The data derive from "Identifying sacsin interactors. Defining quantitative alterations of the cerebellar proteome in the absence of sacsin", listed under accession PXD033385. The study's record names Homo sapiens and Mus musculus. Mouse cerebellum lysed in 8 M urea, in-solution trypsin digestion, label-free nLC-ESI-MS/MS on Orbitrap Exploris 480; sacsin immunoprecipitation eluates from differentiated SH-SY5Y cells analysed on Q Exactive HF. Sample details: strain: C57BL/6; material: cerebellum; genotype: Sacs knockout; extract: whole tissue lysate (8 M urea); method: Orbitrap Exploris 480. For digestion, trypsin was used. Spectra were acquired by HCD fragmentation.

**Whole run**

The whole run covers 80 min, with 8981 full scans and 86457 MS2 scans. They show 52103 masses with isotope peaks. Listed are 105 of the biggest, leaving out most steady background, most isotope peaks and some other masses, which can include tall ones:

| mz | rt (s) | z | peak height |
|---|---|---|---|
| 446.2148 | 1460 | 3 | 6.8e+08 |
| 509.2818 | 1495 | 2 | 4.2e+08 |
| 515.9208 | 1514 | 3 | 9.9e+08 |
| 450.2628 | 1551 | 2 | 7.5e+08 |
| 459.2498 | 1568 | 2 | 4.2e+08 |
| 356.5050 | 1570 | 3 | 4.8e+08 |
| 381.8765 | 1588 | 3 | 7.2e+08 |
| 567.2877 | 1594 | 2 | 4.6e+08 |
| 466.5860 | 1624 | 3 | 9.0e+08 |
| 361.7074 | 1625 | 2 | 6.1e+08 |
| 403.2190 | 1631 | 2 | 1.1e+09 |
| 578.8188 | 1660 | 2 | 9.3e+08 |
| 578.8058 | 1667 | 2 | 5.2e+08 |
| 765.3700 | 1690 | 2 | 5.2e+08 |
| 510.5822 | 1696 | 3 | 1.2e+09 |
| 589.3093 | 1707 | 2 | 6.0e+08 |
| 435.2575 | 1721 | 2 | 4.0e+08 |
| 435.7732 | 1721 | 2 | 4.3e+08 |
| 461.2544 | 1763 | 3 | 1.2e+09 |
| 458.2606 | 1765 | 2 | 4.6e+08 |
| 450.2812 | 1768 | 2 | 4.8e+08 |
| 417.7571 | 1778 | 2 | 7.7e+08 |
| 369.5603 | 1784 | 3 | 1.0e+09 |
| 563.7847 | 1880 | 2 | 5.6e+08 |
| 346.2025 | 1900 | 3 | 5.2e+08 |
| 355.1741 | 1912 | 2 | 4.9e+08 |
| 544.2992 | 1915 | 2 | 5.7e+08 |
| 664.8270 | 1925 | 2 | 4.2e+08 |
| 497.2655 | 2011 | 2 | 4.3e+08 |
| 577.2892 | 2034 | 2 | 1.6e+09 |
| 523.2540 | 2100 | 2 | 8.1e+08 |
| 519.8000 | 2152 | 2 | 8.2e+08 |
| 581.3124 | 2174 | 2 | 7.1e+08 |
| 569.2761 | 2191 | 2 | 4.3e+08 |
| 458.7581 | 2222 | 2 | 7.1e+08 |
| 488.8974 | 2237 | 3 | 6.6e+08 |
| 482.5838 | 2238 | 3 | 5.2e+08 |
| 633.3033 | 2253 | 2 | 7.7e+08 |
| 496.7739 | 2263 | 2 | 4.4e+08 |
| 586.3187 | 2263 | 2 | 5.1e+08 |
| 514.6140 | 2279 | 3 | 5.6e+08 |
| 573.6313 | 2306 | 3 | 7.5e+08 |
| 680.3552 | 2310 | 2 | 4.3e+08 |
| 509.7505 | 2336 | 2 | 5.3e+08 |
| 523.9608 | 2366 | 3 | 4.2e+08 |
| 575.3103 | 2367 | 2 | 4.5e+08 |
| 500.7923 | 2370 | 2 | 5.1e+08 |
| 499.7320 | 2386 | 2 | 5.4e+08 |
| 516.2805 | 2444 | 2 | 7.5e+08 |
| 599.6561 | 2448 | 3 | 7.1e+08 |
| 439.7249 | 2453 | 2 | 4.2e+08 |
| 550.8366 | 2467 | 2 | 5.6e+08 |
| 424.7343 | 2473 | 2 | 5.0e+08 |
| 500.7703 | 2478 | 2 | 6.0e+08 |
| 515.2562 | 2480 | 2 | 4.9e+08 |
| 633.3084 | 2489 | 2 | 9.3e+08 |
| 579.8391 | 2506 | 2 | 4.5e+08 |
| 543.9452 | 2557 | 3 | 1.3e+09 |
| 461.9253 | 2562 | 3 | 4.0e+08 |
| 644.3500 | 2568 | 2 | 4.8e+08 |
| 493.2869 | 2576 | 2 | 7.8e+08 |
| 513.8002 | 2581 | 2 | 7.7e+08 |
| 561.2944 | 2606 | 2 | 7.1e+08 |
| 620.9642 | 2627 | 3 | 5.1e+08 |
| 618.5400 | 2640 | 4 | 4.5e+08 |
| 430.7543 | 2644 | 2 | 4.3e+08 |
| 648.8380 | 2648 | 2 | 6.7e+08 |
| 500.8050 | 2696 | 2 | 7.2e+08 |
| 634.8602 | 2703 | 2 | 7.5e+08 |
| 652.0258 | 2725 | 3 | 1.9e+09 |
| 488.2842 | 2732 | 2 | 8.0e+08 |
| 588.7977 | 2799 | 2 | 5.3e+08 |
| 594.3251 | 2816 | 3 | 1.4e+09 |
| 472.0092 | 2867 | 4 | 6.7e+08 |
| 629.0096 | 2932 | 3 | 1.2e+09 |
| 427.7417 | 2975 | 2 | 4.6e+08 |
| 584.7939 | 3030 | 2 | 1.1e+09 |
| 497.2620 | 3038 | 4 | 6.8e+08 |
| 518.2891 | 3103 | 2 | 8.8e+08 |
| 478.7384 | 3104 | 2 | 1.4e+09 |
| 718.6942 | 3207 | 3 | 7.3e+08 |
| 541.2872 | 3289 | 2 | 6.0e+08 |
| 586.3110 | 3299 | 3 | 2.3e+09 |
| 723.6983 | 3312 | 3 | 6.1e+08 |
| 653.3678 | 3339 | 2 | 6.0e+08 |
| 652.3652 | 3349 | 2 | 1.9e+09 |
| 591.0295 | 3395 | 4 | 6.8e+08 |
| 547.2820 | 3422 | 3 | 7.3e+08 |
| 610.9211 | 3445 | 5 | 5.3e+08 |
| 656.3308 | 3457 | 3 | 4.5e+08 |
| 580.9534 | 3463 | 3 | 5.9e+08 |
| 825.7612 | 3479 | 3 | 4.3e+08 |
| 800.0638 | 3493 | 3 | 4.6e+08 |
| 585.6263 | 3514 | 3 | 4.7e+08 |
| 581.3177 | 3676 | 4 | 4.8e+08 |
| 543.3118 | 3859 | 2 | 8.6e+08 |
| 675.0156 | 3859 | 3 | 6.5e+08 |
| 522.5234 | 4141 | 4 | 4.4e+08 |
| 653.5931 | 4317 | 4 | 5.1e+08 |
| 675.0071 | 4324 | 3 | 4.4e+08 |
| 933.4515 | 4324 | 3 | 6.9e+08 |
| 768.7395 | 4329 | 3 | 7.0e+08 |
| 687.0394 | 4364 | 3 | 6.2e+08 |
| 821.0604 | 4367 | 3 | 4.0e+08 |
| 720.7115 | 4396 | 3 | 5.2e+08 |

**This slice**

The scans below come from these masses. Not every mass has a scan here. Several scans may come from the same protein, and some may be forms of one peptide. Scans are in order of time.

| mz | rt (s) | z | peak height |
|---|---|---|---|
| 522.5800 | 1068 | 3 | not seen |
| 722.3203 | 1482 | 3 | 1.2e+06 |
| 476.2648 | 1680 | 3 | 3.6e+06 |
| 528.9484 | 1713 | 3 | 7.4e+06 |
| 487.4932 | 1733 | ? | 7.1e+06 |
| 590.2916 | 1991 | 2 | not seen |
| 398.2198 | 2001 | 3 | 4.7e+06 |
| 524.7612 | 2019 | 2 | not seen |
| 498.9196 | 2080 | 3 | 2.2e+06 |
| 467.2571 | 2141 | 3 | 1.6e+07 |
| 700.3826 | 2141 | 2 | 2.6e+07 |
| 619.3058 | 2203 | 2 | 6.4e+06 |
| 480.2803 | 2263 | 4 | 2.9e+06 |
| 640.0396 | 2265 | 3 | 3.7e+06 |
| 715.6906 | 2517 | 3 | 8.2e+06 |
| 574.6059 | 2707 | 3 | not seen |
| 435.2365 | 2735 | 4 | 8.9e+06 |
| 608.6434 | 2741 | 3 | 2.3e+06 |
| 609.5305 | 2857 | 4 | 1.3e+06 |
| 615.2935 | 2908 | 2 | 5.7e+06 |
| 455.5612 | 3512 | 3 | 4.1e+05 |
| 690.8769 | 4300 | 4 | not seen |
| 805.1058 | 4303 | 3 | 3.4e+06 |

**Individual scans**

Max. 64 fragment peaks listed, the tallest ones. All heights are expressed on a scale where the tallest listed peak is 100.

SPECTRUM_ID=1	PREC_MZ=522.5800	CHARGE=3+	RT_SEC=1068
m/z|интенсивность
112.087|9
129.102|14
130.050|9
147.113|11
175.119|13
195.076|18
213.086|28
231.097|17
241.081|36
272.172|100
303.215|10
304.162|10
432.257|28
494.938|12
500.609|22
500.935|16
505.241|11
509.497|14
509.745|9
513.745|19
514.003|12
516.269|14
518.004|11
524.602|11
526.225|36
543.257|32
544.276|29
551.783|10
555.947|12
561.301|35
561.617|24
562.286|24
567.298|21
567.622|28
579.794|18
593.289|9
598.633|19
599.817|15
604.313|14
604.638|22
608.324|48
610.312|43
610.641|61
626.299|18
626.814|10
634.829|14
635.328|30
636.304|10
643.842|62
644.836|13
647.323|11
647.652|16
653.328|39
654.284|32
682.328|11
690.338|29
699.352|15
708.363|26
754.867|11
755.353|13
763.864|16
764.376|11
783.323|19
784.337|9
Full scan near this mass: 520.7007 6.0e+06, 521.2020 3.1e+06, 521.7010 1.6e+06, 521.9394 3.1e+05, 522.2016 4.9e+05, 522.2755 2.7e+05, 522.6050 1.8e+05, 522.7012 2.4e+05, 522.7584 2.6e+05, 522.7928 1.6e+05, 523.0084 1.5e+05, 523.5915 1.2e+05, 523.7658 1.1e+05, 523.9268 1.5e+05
Peak assignments: 147.113 (y(1) +K) | 303.215 (y(2) +R) | 432.257 (y(3) +E) | 561.301 (y(4) +E) | 690.338 (y(5) +E) | 129.102 (y(1)-H2O) | 544.276 (y(4)-NH3) | 112.087 (imm. R-NH3)
Putative peptide: QNEAYNREEERK
How sure: 90%
Protein: Receptor-interacting serine/threonine-protein kinase 1 (Ripk1, Q60855)

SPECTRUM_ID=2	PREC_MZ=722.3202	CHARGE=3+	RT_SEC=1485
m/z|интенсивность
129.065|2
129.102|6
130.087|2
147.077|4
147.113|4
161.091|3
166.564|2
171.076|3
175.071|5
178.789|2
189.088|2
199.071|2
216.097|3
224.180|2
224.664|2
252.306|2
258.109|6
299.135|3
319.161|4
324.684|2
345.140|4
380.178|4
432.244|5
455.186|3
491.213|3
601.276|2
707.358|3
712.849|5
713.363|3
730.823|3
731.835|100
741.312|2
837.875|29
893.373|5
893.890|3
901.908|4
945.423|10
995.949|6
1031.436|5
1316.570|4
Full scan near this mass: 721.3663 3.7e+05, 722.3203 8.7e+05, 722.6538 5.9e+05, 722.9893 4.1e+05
Peak assignments: 147.113 (y(1) +K) | 319.161 (y(3) +GD) | 432.244 (y(4) +L) | 731.835 (y(13)^2+) | 837.875 (y(15)^2+ +PD) | 901.908 (y(16)^2+ +Q) | 945.423 (y(17)^2+ +S) | 995.949 (y(18)^2+ +T) | 175.071 (b(2) +SS) | 491.213 (b(5) +TSQ) | 129.102 (y(1)-H2O) | 130.087 (y(1)-NH3) | 258.109 (b(3)-H2O) | 345.140 (b(4)-H2O) | 147.077 (a(2)) | 161.091 (internal ST-CO) | 171.076 (internal ST-H2O) | 189.088 (internal ST) | 216.097 (internal SQ)
Putative peptide: SSTSQPDPRTETSEDDLGDK
How sure: 90%
Protein: Receptor expression-enhancing protein 2 (Reep2, Q8VCD6)

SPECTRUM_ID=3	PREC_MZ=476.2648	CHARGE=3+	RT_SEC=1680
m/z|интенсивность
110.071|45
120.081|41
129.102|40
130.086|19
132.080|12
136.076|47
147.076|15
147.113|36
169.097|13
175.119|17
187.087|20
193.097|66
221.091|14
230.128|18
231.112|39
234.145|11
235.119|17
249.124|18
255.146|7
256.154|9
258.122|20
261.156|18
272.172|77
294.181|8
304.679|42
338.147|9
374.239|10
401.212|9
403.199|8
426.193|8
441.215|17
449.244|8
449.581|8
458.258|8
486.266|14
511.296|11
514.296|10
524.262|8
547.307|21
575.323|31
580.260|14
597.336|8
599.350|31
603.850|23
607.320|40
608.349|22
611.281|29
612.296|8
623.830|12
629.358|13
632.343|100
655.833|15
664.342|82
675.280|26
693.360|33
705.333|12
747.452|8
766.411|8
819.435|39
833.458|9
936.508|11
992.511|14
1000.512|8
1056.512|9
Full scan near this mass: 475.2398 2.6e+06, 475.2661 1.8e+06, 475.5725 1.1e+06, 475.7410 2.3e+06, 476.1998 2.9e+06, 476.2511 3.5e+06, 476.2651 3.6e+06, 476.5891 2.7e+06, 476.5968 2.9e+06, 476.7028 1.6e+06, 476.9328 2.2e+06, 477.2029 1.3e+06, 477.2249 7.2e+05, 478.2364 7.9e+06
Peak assignments: 147.113 (y(1) +K) | 261.156 (y(2) +N) | 374.239 (y(3) +L) | 511.296 (y(4) +H) | 256.154 (y(4)^2+) | 608.349 (y(5) +P) | 304.679 (y(5)^2+) | 547.307 (y(9)^2+) | 603.850 (y(10)^2+ +L) | 221.091 (b(2) +GY) | 819.435 (b(7)) | 129.102 (y(1)-H2O) | 130.086 (y(1)-NH3) | 401.212 (b(7)-H2O^2+) | 193.097 (a(2)) | 486.266 (internal LTRD) | 110.071 (imm. H) | 136.076 (imm. Y)
Putative peptide: GYLLTRDPHLNK
How sure: 98%
Protein: NADP-dependent malic enzyme (Me1, P06801)

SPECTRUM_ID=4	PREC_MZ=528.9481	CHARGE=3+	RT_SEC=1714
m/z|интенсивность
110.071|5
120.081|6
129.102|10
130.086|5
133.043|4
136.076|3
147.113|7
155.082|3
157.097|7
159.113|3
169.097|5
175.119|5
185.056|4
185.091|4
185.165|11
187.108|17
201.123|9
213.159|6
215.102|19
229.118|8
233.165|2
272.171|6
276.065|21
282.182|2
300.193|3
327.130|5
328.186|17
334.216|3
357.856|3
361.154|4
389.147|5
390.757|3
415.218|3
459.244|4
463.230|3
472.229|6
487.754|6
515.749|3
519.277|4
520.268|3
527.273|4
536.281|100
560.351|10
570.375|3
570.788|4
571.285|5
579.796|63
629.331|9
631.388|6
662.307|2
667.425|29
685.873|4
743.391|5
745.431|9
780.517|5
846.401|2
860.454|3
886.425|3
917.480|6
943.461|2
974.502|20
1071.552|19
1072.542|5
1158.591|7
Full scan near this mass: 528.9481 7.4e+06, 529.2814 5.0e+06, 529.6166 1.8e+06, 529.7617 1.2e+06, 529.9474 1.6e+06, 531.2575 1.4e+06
Peak assignments: 147.113 (y(1) +K) | 560.351 (y(5)) | 631.388 (y(6) +A) | 745.431 (y(7) +N) | 860.454 (y(8) +D) | 917.480 (y(9) +G) | 459.244 (y(9)^2+) | 974.502 (y(10) +G) | 487.754 (y(10)^2+) | 1071.552 (y(11) +P) | 536.281 (y(11)^2+) | 1158.591 (y(12) +S) | 579.796 (y(12)^2+) | 629.331 (y(13)^2+ +V) | 685.873 (y(14)^2+ +I) | 743.391 (y(15)^2+ +D) | 215.102 (b(2) +VD) | 328.186 (b(3) +I) | 129.102 (y(1)-H2O) | 130.086 (y(1)-NH3) | 527.273 (y(11)-H2O^2+) | 570.788 (y(12)-H2O^2+) | 571.285 (y(12)-NH3^2+) | 187.108 (a(2)) | 300.193 (a(3)) | 155.082 (internal PG) | 157.097 (internal SP-CO) | 185.091 (internal SP) | 185.165 (internal IV-CO) | 201.123 (internal SL) | 213.159 (internal IV) | 229.118 (internal DI) | 327.130 (internal PGGD) | 415.218 (internal DIVS)
Putative peptide: VDIVSPGGDNAGSLRK
How sure: 99%
Protein: G protein-regulated inducer of neurite outgrowth 1 (Gprin1, Q3UNH4)

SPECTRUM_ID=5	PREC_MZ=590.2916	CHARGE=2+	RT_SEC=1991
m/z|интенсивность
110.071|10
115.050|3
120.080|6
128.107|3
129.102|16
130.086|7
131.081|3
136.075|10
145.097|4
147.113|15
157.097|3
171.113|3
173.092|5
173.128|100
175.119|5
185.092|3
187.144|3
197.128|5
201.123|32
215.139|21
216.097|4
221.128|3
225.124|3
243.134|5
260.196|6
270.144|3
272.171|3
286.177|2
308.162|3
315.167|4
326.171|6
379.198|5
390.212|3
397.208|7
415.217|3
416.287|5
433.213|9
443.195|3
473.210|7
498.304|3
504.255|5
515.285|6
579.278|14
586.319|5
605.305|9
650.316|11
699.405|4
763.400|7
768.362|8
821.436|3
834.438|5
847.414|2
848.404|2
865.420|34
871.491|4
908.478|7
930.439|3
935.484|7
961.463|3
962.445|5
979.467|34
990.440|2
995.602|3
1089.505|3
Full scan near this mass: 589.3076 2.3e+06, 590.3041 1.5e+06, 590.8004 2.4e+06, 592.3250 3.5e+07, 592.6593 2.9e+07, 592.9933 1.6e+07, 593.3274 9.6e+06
Peak assignments: 147.113 (y(1) +K) | 390.212 (y(3) +GW) | 504.255 (y(4) +N) | 605.305 (y(5) +T) | 768.362 (y(6) +Y) | 865.420 (y(7) +P) | 433.213 (y(7)^2+) | 979.467 (y(8) +N) | 201.123 (b(2) +TV) | 315.167 (b(3) +N) | 129.102 (y(1)-H2O) | 130.086 (y(1)-NH3) | 847.414 (y(7)-H2O) | 961.463 (y(8)-H2O) | 962.445 (y(8)-NH3) | 173.128 (a(2)) | 216.097 (internal TN) | 136.075 (imm. Y)
Putative peptide: TVNPYTNGWK
How sure: 99%
Protein: RNA binding protein fox-1 homolog 1 (Rbfox1, Q9JJ43)

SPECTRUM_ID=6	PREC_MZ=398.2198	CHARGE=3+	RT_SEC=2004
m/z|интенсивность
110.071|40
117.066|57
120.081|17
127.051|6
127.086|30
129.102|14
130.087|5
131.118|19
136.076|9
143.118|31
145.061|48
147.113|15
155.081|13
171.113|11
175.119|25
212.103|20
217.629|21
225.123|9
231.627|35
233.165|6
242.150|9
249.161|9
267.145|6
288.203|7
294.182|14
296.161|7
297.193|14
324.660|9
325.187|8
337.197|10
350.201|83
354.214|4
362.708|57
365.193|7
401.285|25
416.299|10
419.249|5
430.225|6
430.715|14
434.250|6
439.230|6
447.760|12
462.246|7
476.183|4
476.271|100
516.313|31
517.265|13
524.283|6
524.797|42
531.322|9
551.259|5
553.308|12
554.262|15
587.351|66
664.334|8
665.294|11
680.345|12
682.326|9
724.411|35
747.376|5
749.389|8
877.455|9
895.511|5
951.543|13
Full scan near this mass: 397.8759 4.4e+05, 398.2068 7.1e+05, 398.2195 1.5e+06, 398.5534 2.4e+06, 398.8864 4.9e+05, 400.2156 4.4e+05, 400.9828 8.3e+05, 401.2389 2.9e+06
Peak assignments: 175.119 (y(1) +R) | 288.203 (y(2) +L) | 401.285 (y(3) +L) | 516.313 (y(4) +D) | 587.351 (y(5) +A) | 294.182 (y(5)^2+) | 724.411 (y(6) +H) | 362.708 (y(6)^2+) | 419.249 (y(7)^2+ +L) | 447.760 (y(8)^2+ +G) | 951.543 (y(9) +G) | 476.271 (y(9)^2+) | 524.797 (y(10)^2+ +P) | 350.201 (y(10)^3+) | 553.308 (y(11)^2+ +G) | 145.061 (b(2) +SG) | 127.051 (b(2)-H2O) | 117.066 (a(2)) | 127.086 (internal GP-CO) | 143.118 (internal GL-CO) | 155.081 (internal GP) | 171.113 (internal GL) | 212.103 (internal GPG) | 325.187 (internal PGGL) | 365.193 (internal GGLH) | 462.246 (internal PGGLH) | 110.071 (imm. H)
Putative peptide: SGPGGLHADLLR
How sure: 99%
Protein: Succinate-semialdehyde dehydrogenase, mitochondrial (Aldh5a1, Q8BWF0)

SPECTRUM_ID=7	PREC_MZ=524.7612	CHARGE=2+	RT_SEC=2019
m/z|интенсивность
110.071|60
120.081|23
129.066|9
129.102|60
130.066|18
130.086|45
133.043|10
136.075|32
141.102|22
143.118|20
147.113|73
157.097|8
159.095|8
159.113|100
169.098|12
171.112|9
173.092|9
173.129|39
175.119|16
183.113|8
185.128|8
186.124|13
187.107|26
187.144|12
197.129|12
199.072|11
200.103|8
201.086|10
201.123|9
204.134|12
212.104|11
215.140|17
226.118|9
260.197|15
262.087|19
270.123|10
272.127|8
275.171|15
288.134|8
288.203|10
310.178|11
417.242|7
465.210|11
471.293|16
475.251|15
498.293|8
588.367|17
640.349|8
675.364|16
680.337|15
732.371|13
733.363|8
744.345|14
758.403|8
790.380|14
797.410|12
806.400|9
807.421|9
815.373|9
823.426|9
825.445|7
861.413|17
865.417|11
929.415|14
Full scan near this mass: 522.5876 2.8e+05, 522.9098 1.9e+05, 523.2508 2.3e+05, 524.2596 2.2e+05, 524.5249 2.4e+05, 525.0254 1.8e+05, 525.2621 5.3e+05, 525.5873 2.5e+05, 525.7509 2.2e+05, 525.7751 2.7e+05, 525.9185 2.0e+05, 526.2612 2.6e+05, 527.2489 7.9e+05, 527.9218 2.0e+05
Peak assignments: none
Putative peptide: unassigned

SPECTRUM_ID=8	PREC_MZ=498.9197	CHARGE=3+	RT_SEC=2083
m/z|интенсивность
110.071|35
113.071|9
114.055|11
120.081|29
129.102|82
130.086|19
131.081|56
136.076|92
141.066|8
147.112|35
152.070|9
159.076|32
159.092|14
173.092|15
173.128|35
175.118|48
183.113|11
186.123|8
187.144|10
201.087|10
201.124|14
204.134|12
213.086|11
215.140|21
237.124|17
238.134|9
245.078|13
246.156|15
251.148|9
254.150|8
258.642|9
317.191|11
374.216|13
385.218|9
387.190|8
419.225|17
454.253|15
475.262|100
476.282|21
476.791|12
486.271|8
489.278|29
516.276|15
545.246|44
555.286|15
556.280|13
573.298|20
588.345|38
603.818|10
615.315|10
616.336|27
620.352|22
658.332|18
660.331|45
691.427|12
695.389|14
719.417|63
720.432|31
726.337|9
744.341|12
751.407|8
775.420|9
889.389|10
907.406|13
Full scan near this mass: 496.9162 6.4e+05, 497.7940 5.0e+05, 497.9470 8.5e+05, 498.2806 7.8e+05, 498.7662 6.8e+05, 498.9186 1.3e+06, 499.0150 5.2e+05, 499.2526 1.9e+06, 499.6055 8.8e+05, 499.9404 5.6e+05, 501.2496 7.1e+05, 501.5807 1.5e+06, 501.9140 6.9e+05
Peak assignments: 175.118 (y(1) +R) | 246.156 (y(2) +A) | 374.216 (y(3) +Q) | 475.262 (y(4) +T) | 238.134 (y(4)^2+) | 588.345 (y(5) +I) | 751.407 (y(6) +Y) | 387.190 (b(3) +EKE) | 744.341 (b(6) +IDE) | 907.406 (b(7) +Y) | 726.337 (b(6)-H2O) | 889.389 (b(7)-H2O) | 136.076 (imm. Y)
Putative peptide: EKEIDEYITQAR
How sure: 99%
Protein: Receptor expression-enhancing protein 2 (Reep2, Q8VCD6)

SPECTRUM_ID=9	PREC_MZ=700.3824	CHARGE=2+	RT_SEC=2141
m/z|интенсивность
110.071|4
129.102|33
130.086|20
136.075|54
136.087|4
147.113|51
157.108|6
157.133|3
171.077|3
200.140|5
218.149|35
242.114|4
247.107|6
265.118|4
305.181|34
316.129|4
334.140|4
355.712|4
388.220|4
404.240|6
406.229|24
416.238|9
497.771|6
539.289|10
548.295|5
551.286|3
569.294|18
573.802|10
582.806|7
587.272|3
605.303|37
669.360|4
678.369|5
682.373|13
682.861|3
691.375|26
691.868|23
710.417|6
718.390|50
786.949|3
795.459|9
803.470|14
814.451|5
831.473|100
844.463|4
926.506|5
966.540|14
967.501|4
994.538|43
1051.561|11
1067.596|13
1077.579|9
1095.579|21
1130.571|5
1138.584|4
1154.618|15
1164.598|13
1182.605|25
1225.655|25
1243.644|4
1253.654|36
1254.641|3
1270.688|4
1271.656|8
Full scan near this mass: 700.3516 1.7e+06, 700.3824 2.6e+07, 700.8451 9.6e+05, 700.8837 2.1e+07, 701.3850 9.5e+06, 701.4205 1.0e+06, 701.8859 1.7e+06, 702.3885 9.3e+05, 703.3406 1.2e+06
Peak assignments: 147.113 (y(1) +K) | 218.149 (y(2) +A) | 305.181 (y(3) +S) | 406.229 (y(4) +T) | 569.294 (y(5) +Y) | 682.373 (y(6) +I) | 795.459 (y(7) +I) | 967.501 (y(9) +GD) | 1130.571 (y(10) +Y) | 1243.644 (y(11) +I) | 605.303 (b(5)) | 718.390 (b(6) +I) | 831.473 (b(7) +I) | 416.238 (b(7)^2+) | 994.538 (b(8) +Y) | 497.771 (b(8)^2+) | 1095.579 (b(9) +T) | 548.295 (b(9)^2+) | 1182.605 (b(10) +S) | 1253.654 (b(11) +A) | 129.102 (y(1)-H2O) | 130.086 (y(1)-NH3) | 200.140 (y(2)-H2O) | 388.220 (y(4)-H2O) | 551.286 (y(5)-H2O) | 1225.655 (y(11)-H2O) | 814.451 (b(7)-NH3) | 1077.579 (b(9)-H2O) | 539.289 (b(9)-H2O^2+) | 1164.598 (b(10)-H2O) | 582.806 (b(10)-H2O^2+) | 803.470 (a(7)) | 966.540 (a(8)) | 1154.618 (a(10)) | 691.375 (prec-H2O^2+) | 691.868 (prec-NH3^2+) | 247.107 (internal YT-H2O) | 265.118 (internal YT) | 136.075 (imm. Y)
Putative peptide: RIYGDIIYTSAK
How sure: 99%
Protein: Succinate-semialdehyde dehydrogenase, mitochondrial (Aldh5a1, Q8BWF0)

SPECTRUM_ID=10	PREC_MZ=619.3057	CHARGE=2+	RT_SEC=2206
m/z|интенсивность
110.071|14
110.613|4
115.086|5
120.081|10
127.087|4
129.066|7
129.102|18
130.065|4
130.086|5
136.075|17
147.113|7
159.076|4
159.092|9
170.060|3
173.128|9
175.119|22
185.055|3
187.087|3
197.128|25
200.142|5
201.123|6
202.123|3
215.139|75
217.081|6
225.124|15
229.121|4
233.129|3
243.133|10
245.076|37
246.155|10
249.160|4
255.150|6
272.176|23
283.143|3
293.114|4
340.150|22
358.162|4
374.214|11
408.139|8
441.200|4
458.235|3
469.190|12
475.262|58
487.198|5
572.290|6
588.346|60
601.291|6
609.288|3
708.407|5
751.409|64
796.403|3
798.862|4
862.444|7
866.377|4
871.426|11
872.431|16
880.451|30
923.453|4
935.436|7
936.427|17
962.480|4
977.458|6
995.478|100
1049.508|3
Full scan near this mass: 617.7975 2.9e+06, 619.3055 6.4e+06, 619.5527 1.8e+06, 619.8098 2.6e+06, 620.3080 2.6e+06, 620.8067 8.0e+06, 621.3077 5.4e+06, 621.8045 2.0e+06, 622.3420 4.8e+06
Relative to scan 8, the neutral mass is about 257.14 Da lighter. Recurring here: scan 8's y(1), y(2), y(3), y(4), y(5) and y(6). Moved by the same mass: scan 8's b(6) to 487.198 (b(4) here).
Peak assignments: 175.119 (y(1) +R) | 246.155 (y(2) +A) | 374.214 (y(3) +Q) | 475.262 (y(4) +T) | 588.346 (y(5) +I) | 751.409 (y(6) +Y) | 880.451 (y(7) +E) | 995.478 (y(8) +D) | 243.133 (b(2) +EI) | 358.162 (b(3) +D) | 487.198 (b(4) +E) | 458.235 (y(4)-NH3) | 862.444 (y(7)-H2O) | 225.124 (b(2)-H2O) | 340.150 (b(3)-H2O) | 469.190 (b(4)-H2O) | 215.139 (a(2)) | 217.081 (internal DE-CO) | 245.076 (internal DE) | 293.114 (internal EY) | 408.139 (internal DEY) | 136.075 (imm. Y)
Putative peptide: EIDEYITQAR
How sure: 99%
Protein: Receptor expression-enhancing protein 2 (Reep2, Q8VCD6)

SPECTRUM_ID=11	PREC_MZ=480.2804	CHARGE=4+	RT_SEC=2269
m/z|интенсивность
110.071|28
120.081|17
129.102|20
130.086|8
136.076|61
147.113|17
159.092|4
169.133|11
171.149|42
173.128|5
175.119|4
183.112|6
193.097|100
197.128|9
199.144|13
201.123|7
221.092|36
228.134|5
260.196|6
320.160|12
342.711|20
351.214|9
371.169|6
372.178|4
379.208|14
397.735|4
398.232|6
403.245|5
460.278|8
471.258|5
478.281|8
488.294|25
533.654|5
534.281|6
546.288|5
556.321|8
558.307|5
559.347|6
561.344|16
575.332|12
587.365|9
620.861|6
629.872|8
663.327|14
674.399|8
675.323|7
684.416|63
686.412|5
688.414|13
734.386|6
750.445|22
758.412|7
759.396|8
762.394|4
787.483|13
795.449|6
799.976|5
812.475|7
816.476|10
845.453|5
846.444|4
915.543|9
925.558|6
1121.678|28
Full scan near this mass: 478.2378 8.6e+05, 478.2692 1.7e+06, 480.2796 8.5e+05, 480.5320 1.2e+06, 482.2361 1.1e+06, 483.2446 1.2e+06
Peak assignments: 147.113 (y(1) +K) | 488.294 (y(4) +GQR) | 587.365 (y(5) +V) | 684.416 (y(6) +P) | 342.711 (y(6)^2+) | 812.475 (y(7) +Q) | 925.558 (y(8) +I) | 1121.678 (y(10) +PV) | 561.344 (y(10)^2+) | 629.872 (y(11)^2+ +H) | 686.412 (y(12)^2+ +I) | 750.445 (y(14)^2+ +GA) | 799.976 (y(15)^2+ +V) | 533.654 (y(15)^3+) | 221.092 (b(2) +GY) | 320.160 (b(3) +V) | 129.102 (y(1)-H2O) | 130.086 (y(1)-NH3) | 795.449 (y(7)-NH3) | 193.097 (a(2)) | 169.133 (internal PV-CO) | 171.149 (internal VV-CO) | 197.128 (internal PV) | 199.144 (internal VV) | 228.134 (internal VGA) | 379.208 (internal GAIH) | 110.071 (imm. H) | 136.076 (imm. Y)
Putative peptide: GYVVGAIHPVIQPVGQRK
How sure: 99%
Protein: Raftlin-2 (Rftn2, Q8CHX7)

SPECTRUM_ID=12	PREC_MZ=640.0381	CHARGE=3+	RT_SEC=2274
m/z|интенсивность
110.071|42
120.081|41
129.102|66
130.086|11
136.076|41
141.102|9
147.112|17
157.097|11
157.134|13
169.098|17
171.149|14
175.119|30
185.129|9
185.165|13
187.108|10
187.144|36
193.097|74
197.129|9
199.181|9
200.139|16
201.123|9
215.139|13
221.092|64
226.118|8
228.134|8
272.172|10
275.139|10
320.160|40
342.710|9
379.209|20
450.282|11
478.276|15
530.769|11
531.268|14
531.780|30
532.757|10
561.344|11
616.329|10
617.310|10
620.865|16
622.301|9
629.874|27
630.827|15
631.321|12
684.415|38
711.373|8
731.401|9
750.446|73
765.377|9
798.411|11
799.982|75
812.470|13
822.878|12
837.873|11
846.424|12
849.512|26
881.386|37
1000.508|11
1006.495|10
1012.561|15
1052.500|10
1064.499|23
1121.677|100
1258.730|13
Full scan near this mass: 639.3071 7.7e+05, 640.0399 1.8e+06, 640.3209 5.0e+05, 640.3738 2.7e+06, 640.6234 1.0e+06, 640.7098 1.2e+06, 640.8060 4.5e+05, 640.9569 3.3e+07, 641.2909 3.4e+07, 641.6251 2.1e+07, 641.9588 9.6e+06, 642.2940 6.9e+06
Same neutral mass as scan 11, at another charge and at about the same time. Shared peaks include scan 11's y(6), y(6)^2+, y(7), y(10), y(10)^2+, y(11)^2+, y(14)^2+ and y(15)^2+.
Peak assignments: 147.112 (y(1) +K) | 684.415 (y(6)) | 342.710 (y(6)^2+) | 812.470 (y(7) +Q) | 1121.677 (y(10) +PVI) | 561.344 (y(10)^2+) | 1258.730 (y(11) +H) | 629.874 (y(11)^2+) | 750.446 (y(14)^2+ +GAI) | 799.982 (y(15)^2+ +V) | 849.512 (y(16)^2+ +V) | 221.092 (b(2) +GY) | 320.160 (b(3) +V) | 129.102 (y(1)-H2O) | 130.086 (y(1)-NH3) | 193.097 (a(2)) | 157.097 (internal VG) | 157.134 (internal AI-CO) | 185.129 (internal AI) | 197.129 (internal PV) | 226.118 (internal QP) | 228.134 (internal VGA) | 379.209 (internal GAIH) | 110.071 (imm. H) | 136.076 (imm. Y)
Putative peptide: GYVVGAIHPVIQPVGQRK
How sure: 90%
Protein: Raftlin-2 (Rftn2, Q8CHX7)

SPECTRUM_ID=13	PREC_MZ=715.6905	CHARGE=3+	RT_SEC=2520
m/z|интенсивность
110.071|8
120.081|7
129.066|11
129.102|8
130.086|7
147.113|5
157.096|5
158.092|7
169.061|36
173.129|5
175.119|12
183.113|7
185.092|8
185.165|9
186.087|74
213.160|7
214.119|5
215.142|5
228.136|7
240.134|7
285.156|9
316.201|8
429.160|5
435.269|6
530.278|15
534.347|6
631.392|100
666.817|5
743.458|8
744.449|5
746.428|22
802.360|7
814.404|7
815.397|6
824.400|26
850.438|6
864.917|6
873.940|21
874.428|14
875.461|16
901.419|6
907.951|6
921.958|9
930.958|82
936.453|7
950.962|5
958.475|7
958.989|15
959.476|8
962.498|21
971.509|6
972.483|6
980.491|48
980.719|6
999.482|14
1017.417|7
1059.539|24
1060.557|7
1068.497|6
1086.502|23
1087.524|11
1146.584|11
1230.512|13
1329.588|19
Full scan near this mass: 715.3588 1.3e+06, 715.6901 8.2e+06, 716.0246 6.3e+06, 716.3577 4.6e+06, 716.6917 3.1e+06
Peak assignments: 175.119 (y(1) +R) | 435.269 (y(3) +FL) | 534.347 (y(4) +V) | 631.392 (y(5) +P) | 316.201 (y(5)^2+) | 746.428 (y(6) +D) | 875.461 (y(7) +E) | 962.498 (y(8) +S) | 1059.539 (y(9) +P) | 530.278 (y(9)^2+) | 1146.584 (y(10) +S) | 824.400 (y(14)^2+) | 873.940 (y(15)^2+ +V) | 930.958 (y(16)^2+ +N) | 980.491 (y(17)^2+ +V) | 186.087 (b(2) +GQ) | 285.156 (b(3) +V) | 999.482 (b(9)) | 1086.502 (b(10) +S) | 815.397 (y(14)-H2O^2+) | 864.917 (y(15)-H2O^2+) | 921.958 (y(16)-H2O^2+) | 169.061 (b(2)-NH3) | 1068.497 (b(10)-H2O) | 158.092 (a(2)) | 157.096 (internal SP-CO) | 185.092 (internal SP) | 214.119 (internal VN) | 228.136 (internal QV) | 429.160 (internal EDSP) | 120.081 (imm. F)
Putative peptide: GQVNVTREDSPSEDPVFLR
How sure: 99%
Protein: cGMP-dependent protein kinase 1 (Prkg1, P0C605)

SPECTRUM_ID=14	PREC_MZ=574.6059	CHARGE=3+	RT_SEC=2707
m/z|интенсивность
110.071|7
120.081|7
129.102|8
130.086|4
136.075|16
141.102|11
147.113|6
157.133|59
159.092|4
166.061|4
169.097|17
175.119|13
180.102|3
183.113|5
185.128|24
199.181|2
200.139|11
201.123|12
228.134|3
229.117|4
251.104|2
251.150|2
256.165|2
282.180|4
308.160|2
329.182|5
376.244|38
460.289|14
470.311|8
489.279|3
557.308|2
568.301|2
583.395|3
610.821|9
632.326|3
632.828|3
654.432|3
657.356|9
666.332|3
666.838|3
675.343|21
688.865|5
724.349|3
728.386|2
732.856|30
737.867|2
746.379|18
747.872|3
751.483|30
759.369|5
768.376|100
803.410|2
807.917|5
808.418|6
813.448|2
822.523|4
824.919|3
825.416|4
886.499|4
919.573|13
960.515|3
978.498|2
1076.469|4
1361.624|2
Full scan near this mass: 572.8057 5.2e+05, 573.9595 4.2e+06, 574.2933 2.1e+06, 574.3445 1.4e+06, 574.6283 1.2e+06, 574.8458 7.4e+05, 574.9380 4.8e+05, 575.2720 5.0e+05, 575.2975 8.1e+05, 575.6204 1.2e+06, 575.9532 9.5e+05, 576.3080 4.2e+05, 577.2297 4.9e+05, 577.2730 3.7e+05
Peak assignments: 147.113 (y(1) +K) | 657.356 (y(6)) | 329.182 (y(6)^2+) | 728.386 (y(7) +A) | 129.102 (y(1)-H2O) | 130.086 (y(1)-NH3) | 136.075 (imm. Y) | 159.092 (imm. W)
Putative peptide: WVSDVDEYAPEGVQK
How sure: 90%
Protein: Ras-related protein Rab-15 (Rab15, Q8K386)
Likely also present: EVPAPALPVVR, 2+, precursor 574.35. Ions: 175.119 (y(1)) | 229.117 (b(2)) | 470.311 (y(4)) | 583.395 (y(5)) | 654.432 (y(6)) | 751.483 (y(7)) | 822.523 (y(8)) | 919.573 (y(9))

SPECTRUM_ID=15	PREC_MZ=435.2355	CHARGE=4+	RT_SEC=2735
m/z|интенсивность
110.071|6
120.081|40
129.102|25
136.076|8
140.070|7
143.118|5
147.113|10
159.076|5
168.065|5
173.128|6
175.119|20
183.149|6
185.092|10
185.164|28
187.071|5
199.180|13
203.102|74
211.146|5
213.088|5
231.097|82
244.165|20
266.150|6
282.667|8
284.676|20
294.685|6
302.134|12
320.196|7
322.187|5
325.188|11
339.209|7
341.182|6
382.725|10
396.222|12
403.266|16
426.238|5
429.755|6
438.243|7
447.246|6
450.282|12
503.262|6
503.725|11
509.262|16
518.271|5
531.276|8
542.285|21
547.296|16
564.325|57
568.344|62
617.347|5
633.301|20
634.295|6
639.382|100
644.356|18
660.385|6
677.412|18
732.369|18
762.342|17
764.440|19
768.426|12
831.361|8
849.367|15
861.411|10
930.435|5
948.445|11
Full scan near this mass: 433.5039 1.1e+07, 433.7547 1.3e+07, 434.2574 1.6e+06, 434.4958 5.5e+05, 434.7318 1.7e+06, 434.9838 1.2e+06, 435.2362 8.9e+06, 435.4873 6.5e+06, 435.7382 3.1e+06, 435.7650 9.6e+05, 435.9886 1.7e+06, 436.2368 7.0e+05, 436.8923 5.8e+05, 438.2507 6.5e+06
Peak assignments: 147.113 (y(1) +K) | 450.282 (y(3) +FR) | 564.325 (y(4) +N) | 282.667 (y(4)^2+) | 677.412 (y(5) +L) | 339.209 (y(5)^2+) | 764.440 (y(6) +S) | 382.725 (y(6)^2+) | 447.246 (y(7)^2+ +E) | 509.262 (y(12)^3+) | 542.285 (y(13)^3+ +V) | 129.102 (y(1)-H2O) | 547.296 (y(4)-NH3) | 660.385 (y(5)-NH3) | 438.243 (y(7)-H2O^2+) | 185.164 (a(2)) | 518.271 (internal DRVF) | 120.081 (imm. F)
Putative peptide: LVDRVFDESLNFRK
How sure: 99%
Protein: Centrosomal protein of 170 kDa (Cep170, Q6A065)

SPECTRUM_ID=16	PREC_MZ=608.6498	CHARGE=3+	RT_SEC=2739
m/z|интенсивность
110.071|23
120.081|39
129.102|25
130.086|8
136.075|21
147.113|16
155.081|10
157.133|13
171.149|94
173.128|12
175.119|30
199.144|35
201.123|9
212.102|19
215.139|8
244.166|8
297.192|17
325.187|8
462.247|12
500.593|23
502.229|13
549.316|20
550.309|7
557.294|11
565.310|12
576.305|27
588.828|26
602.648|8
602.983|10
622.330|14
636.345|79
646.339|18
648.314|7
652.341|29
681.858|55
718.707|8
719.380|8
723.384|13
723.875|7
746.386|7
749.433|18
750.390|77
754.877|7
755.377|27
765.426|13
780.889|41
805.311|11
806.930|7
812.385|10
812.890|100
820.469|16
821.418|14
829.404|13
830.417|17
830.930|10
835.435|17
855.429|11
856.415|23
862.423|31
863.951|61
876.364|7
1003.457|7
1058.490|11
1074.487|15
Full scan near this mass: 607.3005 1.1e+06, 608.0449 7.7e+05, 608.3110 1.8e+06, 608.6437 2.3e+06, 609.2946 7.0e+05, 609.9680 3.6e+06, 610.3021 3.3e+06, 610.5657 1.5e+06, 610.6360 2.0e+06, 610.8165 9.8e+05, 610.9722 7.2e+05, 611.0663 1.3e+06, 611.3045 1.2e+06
Peak assignments: 175.119 (y(1) +R) | 622.330 (y(6)) | 588.828 (y(11)^2+) | 646.339 (y(12)^2+ +D) | 681.858 (y(13)^2+ +A) | 750.390 (y(14)^2+ +H) | 806.930 (y(15)^2+ +L) | 835.435 (y(16)^2+ +G) | 557.294 (y(16)^3+) | 863.951 (y(17)^2+ +G) | 576.305 (y(17)^3+) | 155.081 (b(2) +PG) | 212.102 (b(3) +G) | 325.187 (b(4) +L) | 462.247 (b(5) +H) | 648.314 (b(7) +AD) | 855.429 (y(17)-NH3^2+) | 297.192 (a(4)) | 602.648 (prec-H2O^3+) | 602.983 (prec-NH3^3+) | 110.071 (imm. H) | 120.081 (imm. F)
Putative peptide: PGGLHADLLRGDSFVGGR
How sure: 90%
Protein: Succinate-semialdehyde dehydrogenase, mitochondrial (Aldh5a1, Q8BWF0)

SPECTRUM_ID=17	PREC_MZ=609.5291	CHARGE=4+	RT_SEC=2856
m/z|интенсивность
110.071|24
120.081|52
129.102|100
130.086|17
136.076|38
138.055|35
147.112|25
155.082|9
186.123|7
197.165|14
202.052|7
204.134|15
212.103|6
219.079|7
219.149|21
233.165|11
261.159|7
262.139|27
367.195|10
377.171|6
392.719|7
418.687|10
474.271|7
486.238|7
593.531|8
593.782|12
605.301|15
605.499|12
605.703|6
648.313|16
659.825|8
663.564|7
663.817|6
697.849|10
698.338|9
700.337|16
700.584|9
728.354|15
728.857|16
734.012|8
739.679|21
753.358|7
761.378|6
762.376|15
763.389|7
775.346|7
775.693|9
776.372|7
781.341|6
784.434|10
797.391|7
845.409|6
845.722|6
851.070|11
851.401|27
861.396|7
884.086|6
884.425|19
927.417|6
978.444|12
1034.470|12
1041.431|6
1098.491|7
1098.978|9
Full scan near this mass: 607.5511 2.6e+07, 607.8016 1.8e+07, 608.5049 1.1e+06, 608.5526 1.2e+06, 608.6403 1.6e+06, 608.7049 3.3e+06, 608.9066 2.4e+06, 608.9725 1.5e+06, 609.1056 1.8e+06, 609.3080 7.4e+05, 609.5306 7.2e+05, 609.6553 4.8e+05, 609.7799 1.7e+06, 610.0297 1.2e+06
Peak assignments: 147.112 (y(1) +K) | 262.139 (y(2) +D) | 377.171 (y(3) +D) | 648.313 (y(11)^2+) | 697.849 (y(12)^2+ +V) | 762.376 (y(13)^2+ +E) | 739.679 (y(18)^3+) | 219.079 (b(2) +AM[+15.9949]) | 781.341 (b(6)) | 129.102 (y(1)-H2O) | 130.086 (y(1)-NH3) | 753.358 (y(13)-H2O^2+) | 155.082 (b(2)-CH4SO) | 593.531 (prec-CH4SO^4+) | 136.076 (imm. Y) | 593.782 (prec-CH4SO^4+ iso1)
Putative peptide: AM[+15.9949]QDRYMEVSGNLRDLYDDK
How sure: 85%
Next best: anything else (15%)
Protein: Splicing factor 3A subunit 3 (Sf3a3, Q9D554)

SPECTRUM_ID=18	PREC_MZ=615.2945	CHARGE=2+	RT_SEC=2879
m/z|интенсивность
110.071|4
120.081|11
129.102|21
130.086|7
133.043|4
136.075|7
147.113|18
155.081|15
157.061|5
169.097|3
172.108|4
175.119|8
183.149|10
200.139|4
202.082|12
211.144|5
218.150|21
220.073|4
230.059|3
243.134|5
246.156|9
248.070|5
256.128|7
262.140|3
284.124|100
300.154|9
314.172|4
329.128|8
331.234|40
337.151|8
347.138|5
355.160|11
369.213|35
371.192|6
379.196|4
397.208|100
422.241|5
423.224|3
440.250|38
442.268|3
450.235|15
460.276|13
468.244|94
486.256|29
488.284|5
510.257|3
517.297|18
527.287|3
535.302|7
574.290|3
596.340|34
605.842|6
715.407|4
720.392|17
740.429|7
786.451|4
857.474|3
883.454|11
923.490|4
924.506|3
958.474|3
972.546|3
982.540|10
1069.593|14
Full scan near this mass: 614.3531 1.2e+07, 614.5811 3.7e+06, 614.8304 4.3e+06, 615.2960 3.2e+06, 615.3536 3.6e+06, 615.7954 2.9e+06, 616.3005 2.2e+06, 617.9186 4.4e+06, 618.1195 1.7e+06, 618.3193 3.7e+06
Peak assignments: 147.113 (y(1) +K) | 262.140 (y(2) +D) | 510.257 (y(4) +TF) | 720.392 (y(6) +PL) | 883.454 (y(7) +Y) | 248.070 (b(2) +C[+57.0215]S) | 347.138 (b(3) +V) | 129.102 (y(1)-H2O) | 130.086 (y(1)-NH3) | 230.059 (b(2)-H2O) | 329.128 (b(3)-H2O) | 133.043 (a(1)) | 220.073 (a(2)) | 120.081 (imm. F) | 136.075 (imm. Y)
Putative peptide: C[+57.0215]SVYPLTFDK
How sure: 90%
Protein: Guanine nucleotide-binding protein subunit beta-5 (Gnb5, P62881)

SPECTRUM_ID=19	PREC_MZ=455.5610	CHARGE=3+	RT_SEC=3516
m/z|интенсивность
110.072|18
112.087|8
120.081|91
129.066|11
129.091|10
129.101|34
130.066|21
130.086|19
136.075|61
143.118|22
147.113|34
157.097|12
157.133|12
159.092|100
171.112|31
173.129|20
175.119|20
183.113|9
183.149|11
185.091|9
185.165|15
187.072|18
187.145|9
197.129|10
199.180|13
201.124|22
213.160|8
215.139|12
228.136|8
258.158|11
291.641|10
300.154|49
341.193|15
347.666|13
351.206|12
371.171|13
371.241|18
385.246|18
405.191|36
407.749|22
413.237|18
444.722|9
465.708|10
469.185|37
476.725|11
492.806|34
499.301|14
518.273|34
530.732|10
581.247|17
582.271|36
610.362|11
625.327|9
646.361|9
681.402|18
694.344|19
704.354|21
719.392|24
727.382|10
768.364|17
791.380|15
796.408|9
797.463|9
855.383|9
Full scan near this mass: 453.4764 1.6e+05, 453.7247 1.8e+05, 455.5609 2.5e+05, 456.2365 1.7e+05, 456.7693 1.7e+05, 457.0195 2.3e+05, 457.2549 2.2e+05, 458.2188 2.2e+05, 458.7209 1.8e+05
Peak assignments: 175.119 (y(1) +R) | 469.185 (y(3) +M[+15.9949]M[+15.9949]) | 582.271 (y(4) +I) | 291.641 (y(4)^2+) | 768.364 (y(5) +W) | 855.383 (y(6) +S) | 476.725 (y(7)^2+ +P) | 171.112 (b(2) +LG) | 300.154 (b(3) +E) | 413.237 (b(4) +L) | 258.158 (y(2)-CH4SO) | 405.191 (y(3)-CH4SO) | 518.273 (y(4)-CH4SO) | 704.354 (y(5)-CH4SO) | 791.380 (y(6)-CH4SO) | 444.722 (y(7)-CH4SO^2+) | 143.118 (a(2)) | 385.246 (a(4)) | 371.171 (internal PSW) | 112.087 (imm. R-NH3) | 159.092 (imm. W)
Putative peptide: LGELPSWIM[+15.9949]M[+15.9949]R
How sure: 99%
Protein: ATP synthase F(0) complex subunit f, mitochondrial (Atp5mf, P56135)

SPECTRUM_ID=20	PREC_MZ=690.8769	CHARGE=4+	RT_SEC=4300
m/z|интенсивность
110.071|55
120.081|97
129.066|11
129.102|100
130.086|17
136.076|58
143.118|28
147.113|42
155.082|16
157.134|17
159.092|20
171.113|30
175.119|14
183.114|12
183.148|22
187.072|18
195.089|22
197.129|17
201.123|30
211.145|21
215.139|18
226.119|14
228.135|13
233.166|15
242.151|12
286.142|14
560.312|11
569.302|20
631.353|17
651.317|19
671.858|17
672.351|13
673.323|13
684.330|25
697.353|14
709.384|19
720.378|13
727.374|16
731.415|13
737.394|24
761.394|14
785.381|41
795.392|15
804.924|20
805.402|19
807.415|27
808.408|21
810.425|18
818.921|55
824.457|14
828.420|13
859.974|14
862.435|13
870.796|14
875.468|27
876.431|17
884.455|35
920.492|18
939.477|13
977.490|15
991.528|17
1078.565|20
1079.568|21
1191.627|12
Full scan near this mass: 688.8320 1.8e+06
Peak assignments: 147.113 (y(1) +K) | 183.114 (y(3)^2+ +FA) | 569.302 (y(5) +FG) | 684.330 (y(6) +D) | 804.924 (y(14)^2+) | 862.435 (y(15)^2+ +D) | 697.353 (b(6)) | 810.425 (b(7) +L) | 129.102 (y(1)-H2O) | 130.086 (y(1)-NH3) | 1078.565 (y(10)-NH3) | 201.123 (a(2)) | 920.492 (prec^3+) | 110.071 (imm. H) | 120.081 (imm. F) | 136.076 (imm. Y) | 1079.568 (y(10)-NH3 iso1)
Putative peptide: DLKPENLILDHRGYAKLVDFGFAK via the M+1 peak
How sure: 90%
Protein: cGMP-dependent protein kinase 1 (Prkg1, P0C605)

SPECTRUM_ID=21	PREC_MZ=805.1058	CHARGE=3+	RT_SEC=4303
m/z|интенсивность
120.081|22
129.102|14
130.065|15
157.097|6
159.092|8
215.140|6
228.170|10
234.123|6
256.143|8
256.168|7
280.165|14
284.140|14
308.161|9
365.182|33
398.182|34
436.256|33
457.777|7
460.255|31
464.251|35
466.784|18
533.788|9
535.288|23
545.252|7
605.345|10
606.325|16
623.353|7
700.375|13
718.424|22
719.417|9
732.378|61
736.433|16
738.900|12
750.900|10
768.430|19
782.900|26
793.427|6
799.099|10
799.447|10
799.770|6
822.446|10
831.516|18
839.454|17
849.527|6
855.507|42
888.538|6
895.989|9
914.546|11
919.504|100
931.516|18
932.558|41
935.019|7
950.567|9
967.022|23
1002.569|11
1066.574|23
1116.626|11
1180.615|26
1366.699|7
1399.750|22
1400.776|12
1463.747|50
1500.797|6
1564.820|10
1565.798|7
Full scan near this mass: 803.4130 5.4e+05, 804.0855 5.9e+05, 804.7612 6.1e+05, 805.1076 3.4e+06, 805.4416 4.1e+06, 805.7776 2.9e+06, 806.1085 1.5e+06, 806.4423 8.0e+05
Peak assignments: 822.446 (y(7)) | 919.504 (y(8) +P) | 460.255 (y(8)^2+) | 1066.574 (y(9) +F) | 533.788 (y(9)^2+) | 1180.615 (y(10) +N) | 1366.699 (y(11) +W) | 1463.747 (y(12) +P) | 732.378 (y(12)^2+) | 1564.820 (y(13) +T) | 782.900 (y(13)^2+) | 839.454 (y(14)^2+ +I) | 895.989 (y(15)^2+ +I) | 931.516 (y(16)^2+ +A) | 967.022 (y(17)^2+ +A) | 623.353 (b(7)) | 736.433 (b(8) +I) | 849.527 (b(9) +I) | 950.567 (b(10) +T) | 129.102 (y(1)-H2O) | 855.507 (y(8)-CH4SO) | 1002.569 (y(9)-CH4SO) | 1399.750 (y(12)-CH4SO) | 700.375 (y(12)-CH4SO^2+) | 1500.797 (y(13)-CH4SO) | 750.900 (y(13)-CH4SO^2+) | 935.019 (y(17)-CH4SO^2+) | 308.161 (b(3)-NH3) | 365.182 (b(4)-NH3) | 464.251 (b(5)-NH3) | 535.288 (b(6)-NH3) | 605.345 (b(7)-H2O) | 606.325 (b(7)-NH3) | 718.424 (b(8)-H2O) | 719.417 (b(8)-NH3) | 831.516 (b(9)-H2O) | 932.558 (b(10)-H2O) | 799.099 (prec-H2O^3+) | 157.097 (internal VG) | 215.140 (internal IT) | 256.143 (internal PW-CO) | 256.168 (internal VGV) | 284.140 (internal PW) | 398.182 (internal PWN) | 545.252 (internal PWNF) | 120.081 (imm. F) | 159.092 (imm. W)
Putative peptide: QPVGVAAIITPWNFPSAM[+15.9949]ITRK
How sure: 99%
Protein: Succinate-semialdehyde dehydrogenase, mitochondrial (Aldh5a1, Q8BWF0)

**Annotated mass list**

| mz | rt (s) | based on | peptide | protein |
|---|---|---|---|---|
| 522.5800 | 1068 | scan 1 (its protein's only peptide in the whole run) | QNEAYNREEERK | Ripk1 (rests on one peptide) |
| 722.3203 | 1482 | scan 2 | SSTSQPDPRTETSEDDLGDK | Reep2 |
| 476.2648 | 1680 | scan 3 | GYLLTRDPHLNK | Me1 |
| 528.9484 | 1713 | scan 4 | VDIVSPGGDNAGSLRK | Gprin1 |
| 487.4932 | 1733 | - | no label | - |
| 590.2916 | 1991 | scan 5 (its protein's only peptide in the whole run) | TVNPYTNGWK | Rbfox1 (rests on one peptide) |
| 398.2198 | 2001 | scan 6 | SGPGGLHADLLR | Aldh5a1 |
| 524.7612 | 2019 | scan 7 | no label | - |
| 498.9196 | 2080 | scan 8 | EKEIDEYITQAR | Reep2 |
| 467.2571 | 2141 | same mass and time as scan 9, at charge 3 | RIYGDIIYTSAK | Aldh5a1 |
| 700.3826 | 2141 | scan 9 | RIYGDIIYTSAK | Aldh5a1 |
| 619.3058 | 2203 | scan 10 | EIDEYITQAR | Reep2 |
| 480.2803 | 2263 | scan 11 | GYVVGAIHPVIQPVGQRK | Rftn2 |
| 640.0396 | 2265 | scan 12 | GYVVGAIHPVIQPVGQRK | Rftn2 |
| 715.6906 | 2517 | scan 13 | GQVNVTREDSPSEDPVFLR | Prkg1 |
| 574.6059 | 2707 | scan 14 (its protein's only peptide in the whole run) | WVSDVDEYAPEGVQK | Rab15 (rests on one peptide) |
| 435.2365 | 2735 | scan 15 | LVDRVFDESLNFRK | Cep170 |
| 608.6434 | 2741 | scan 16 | PGGLHADLLRGDSFVGGR | Aldh5a1 |
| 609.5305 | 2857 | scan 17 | AM[+15.9949]QDRYMEVSGNLRDLYDDK | Sf3a3 |
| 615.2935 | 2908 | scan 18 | C[+57.0215]SVYPLTFDK | Gnb5 |
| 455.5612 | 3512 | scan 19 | LGELPSWIM[+15.9949]M[+15.9949]R | Atp5mf |
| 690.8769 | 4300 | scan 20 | DLKPENLILDHRGYAKLVDFGFAK via the M+1 peak | Prkg1 |
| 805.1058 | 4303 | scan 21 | QPVGVAAIITPWNFPSAM[+15.9949]ITRK | Aldh5a1 |

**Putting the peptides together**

- Scans 2, 8 and 10: 3 peptides of Receptor expression-enhancing protein 2 (Reep2, Q8VCD6). These scans cover residues 100-111 and 198-217 of its 254 residues.
- Scans 6, 9, 16 and 21: 4 peptides of Succinate-semialdehyde dehydrogenase, mitochondrial (Aldh5a1, Q8BWF0). These scans cover residues 37-56, 161-172 and 181-202 of its 523 residues.
- Scans 13 and 20: 2 peptides of cGMP-dependent protein kinase 1 (Prkg1, P0C605). These scans cover residues 264-282 and 484-507 of its 671 residues.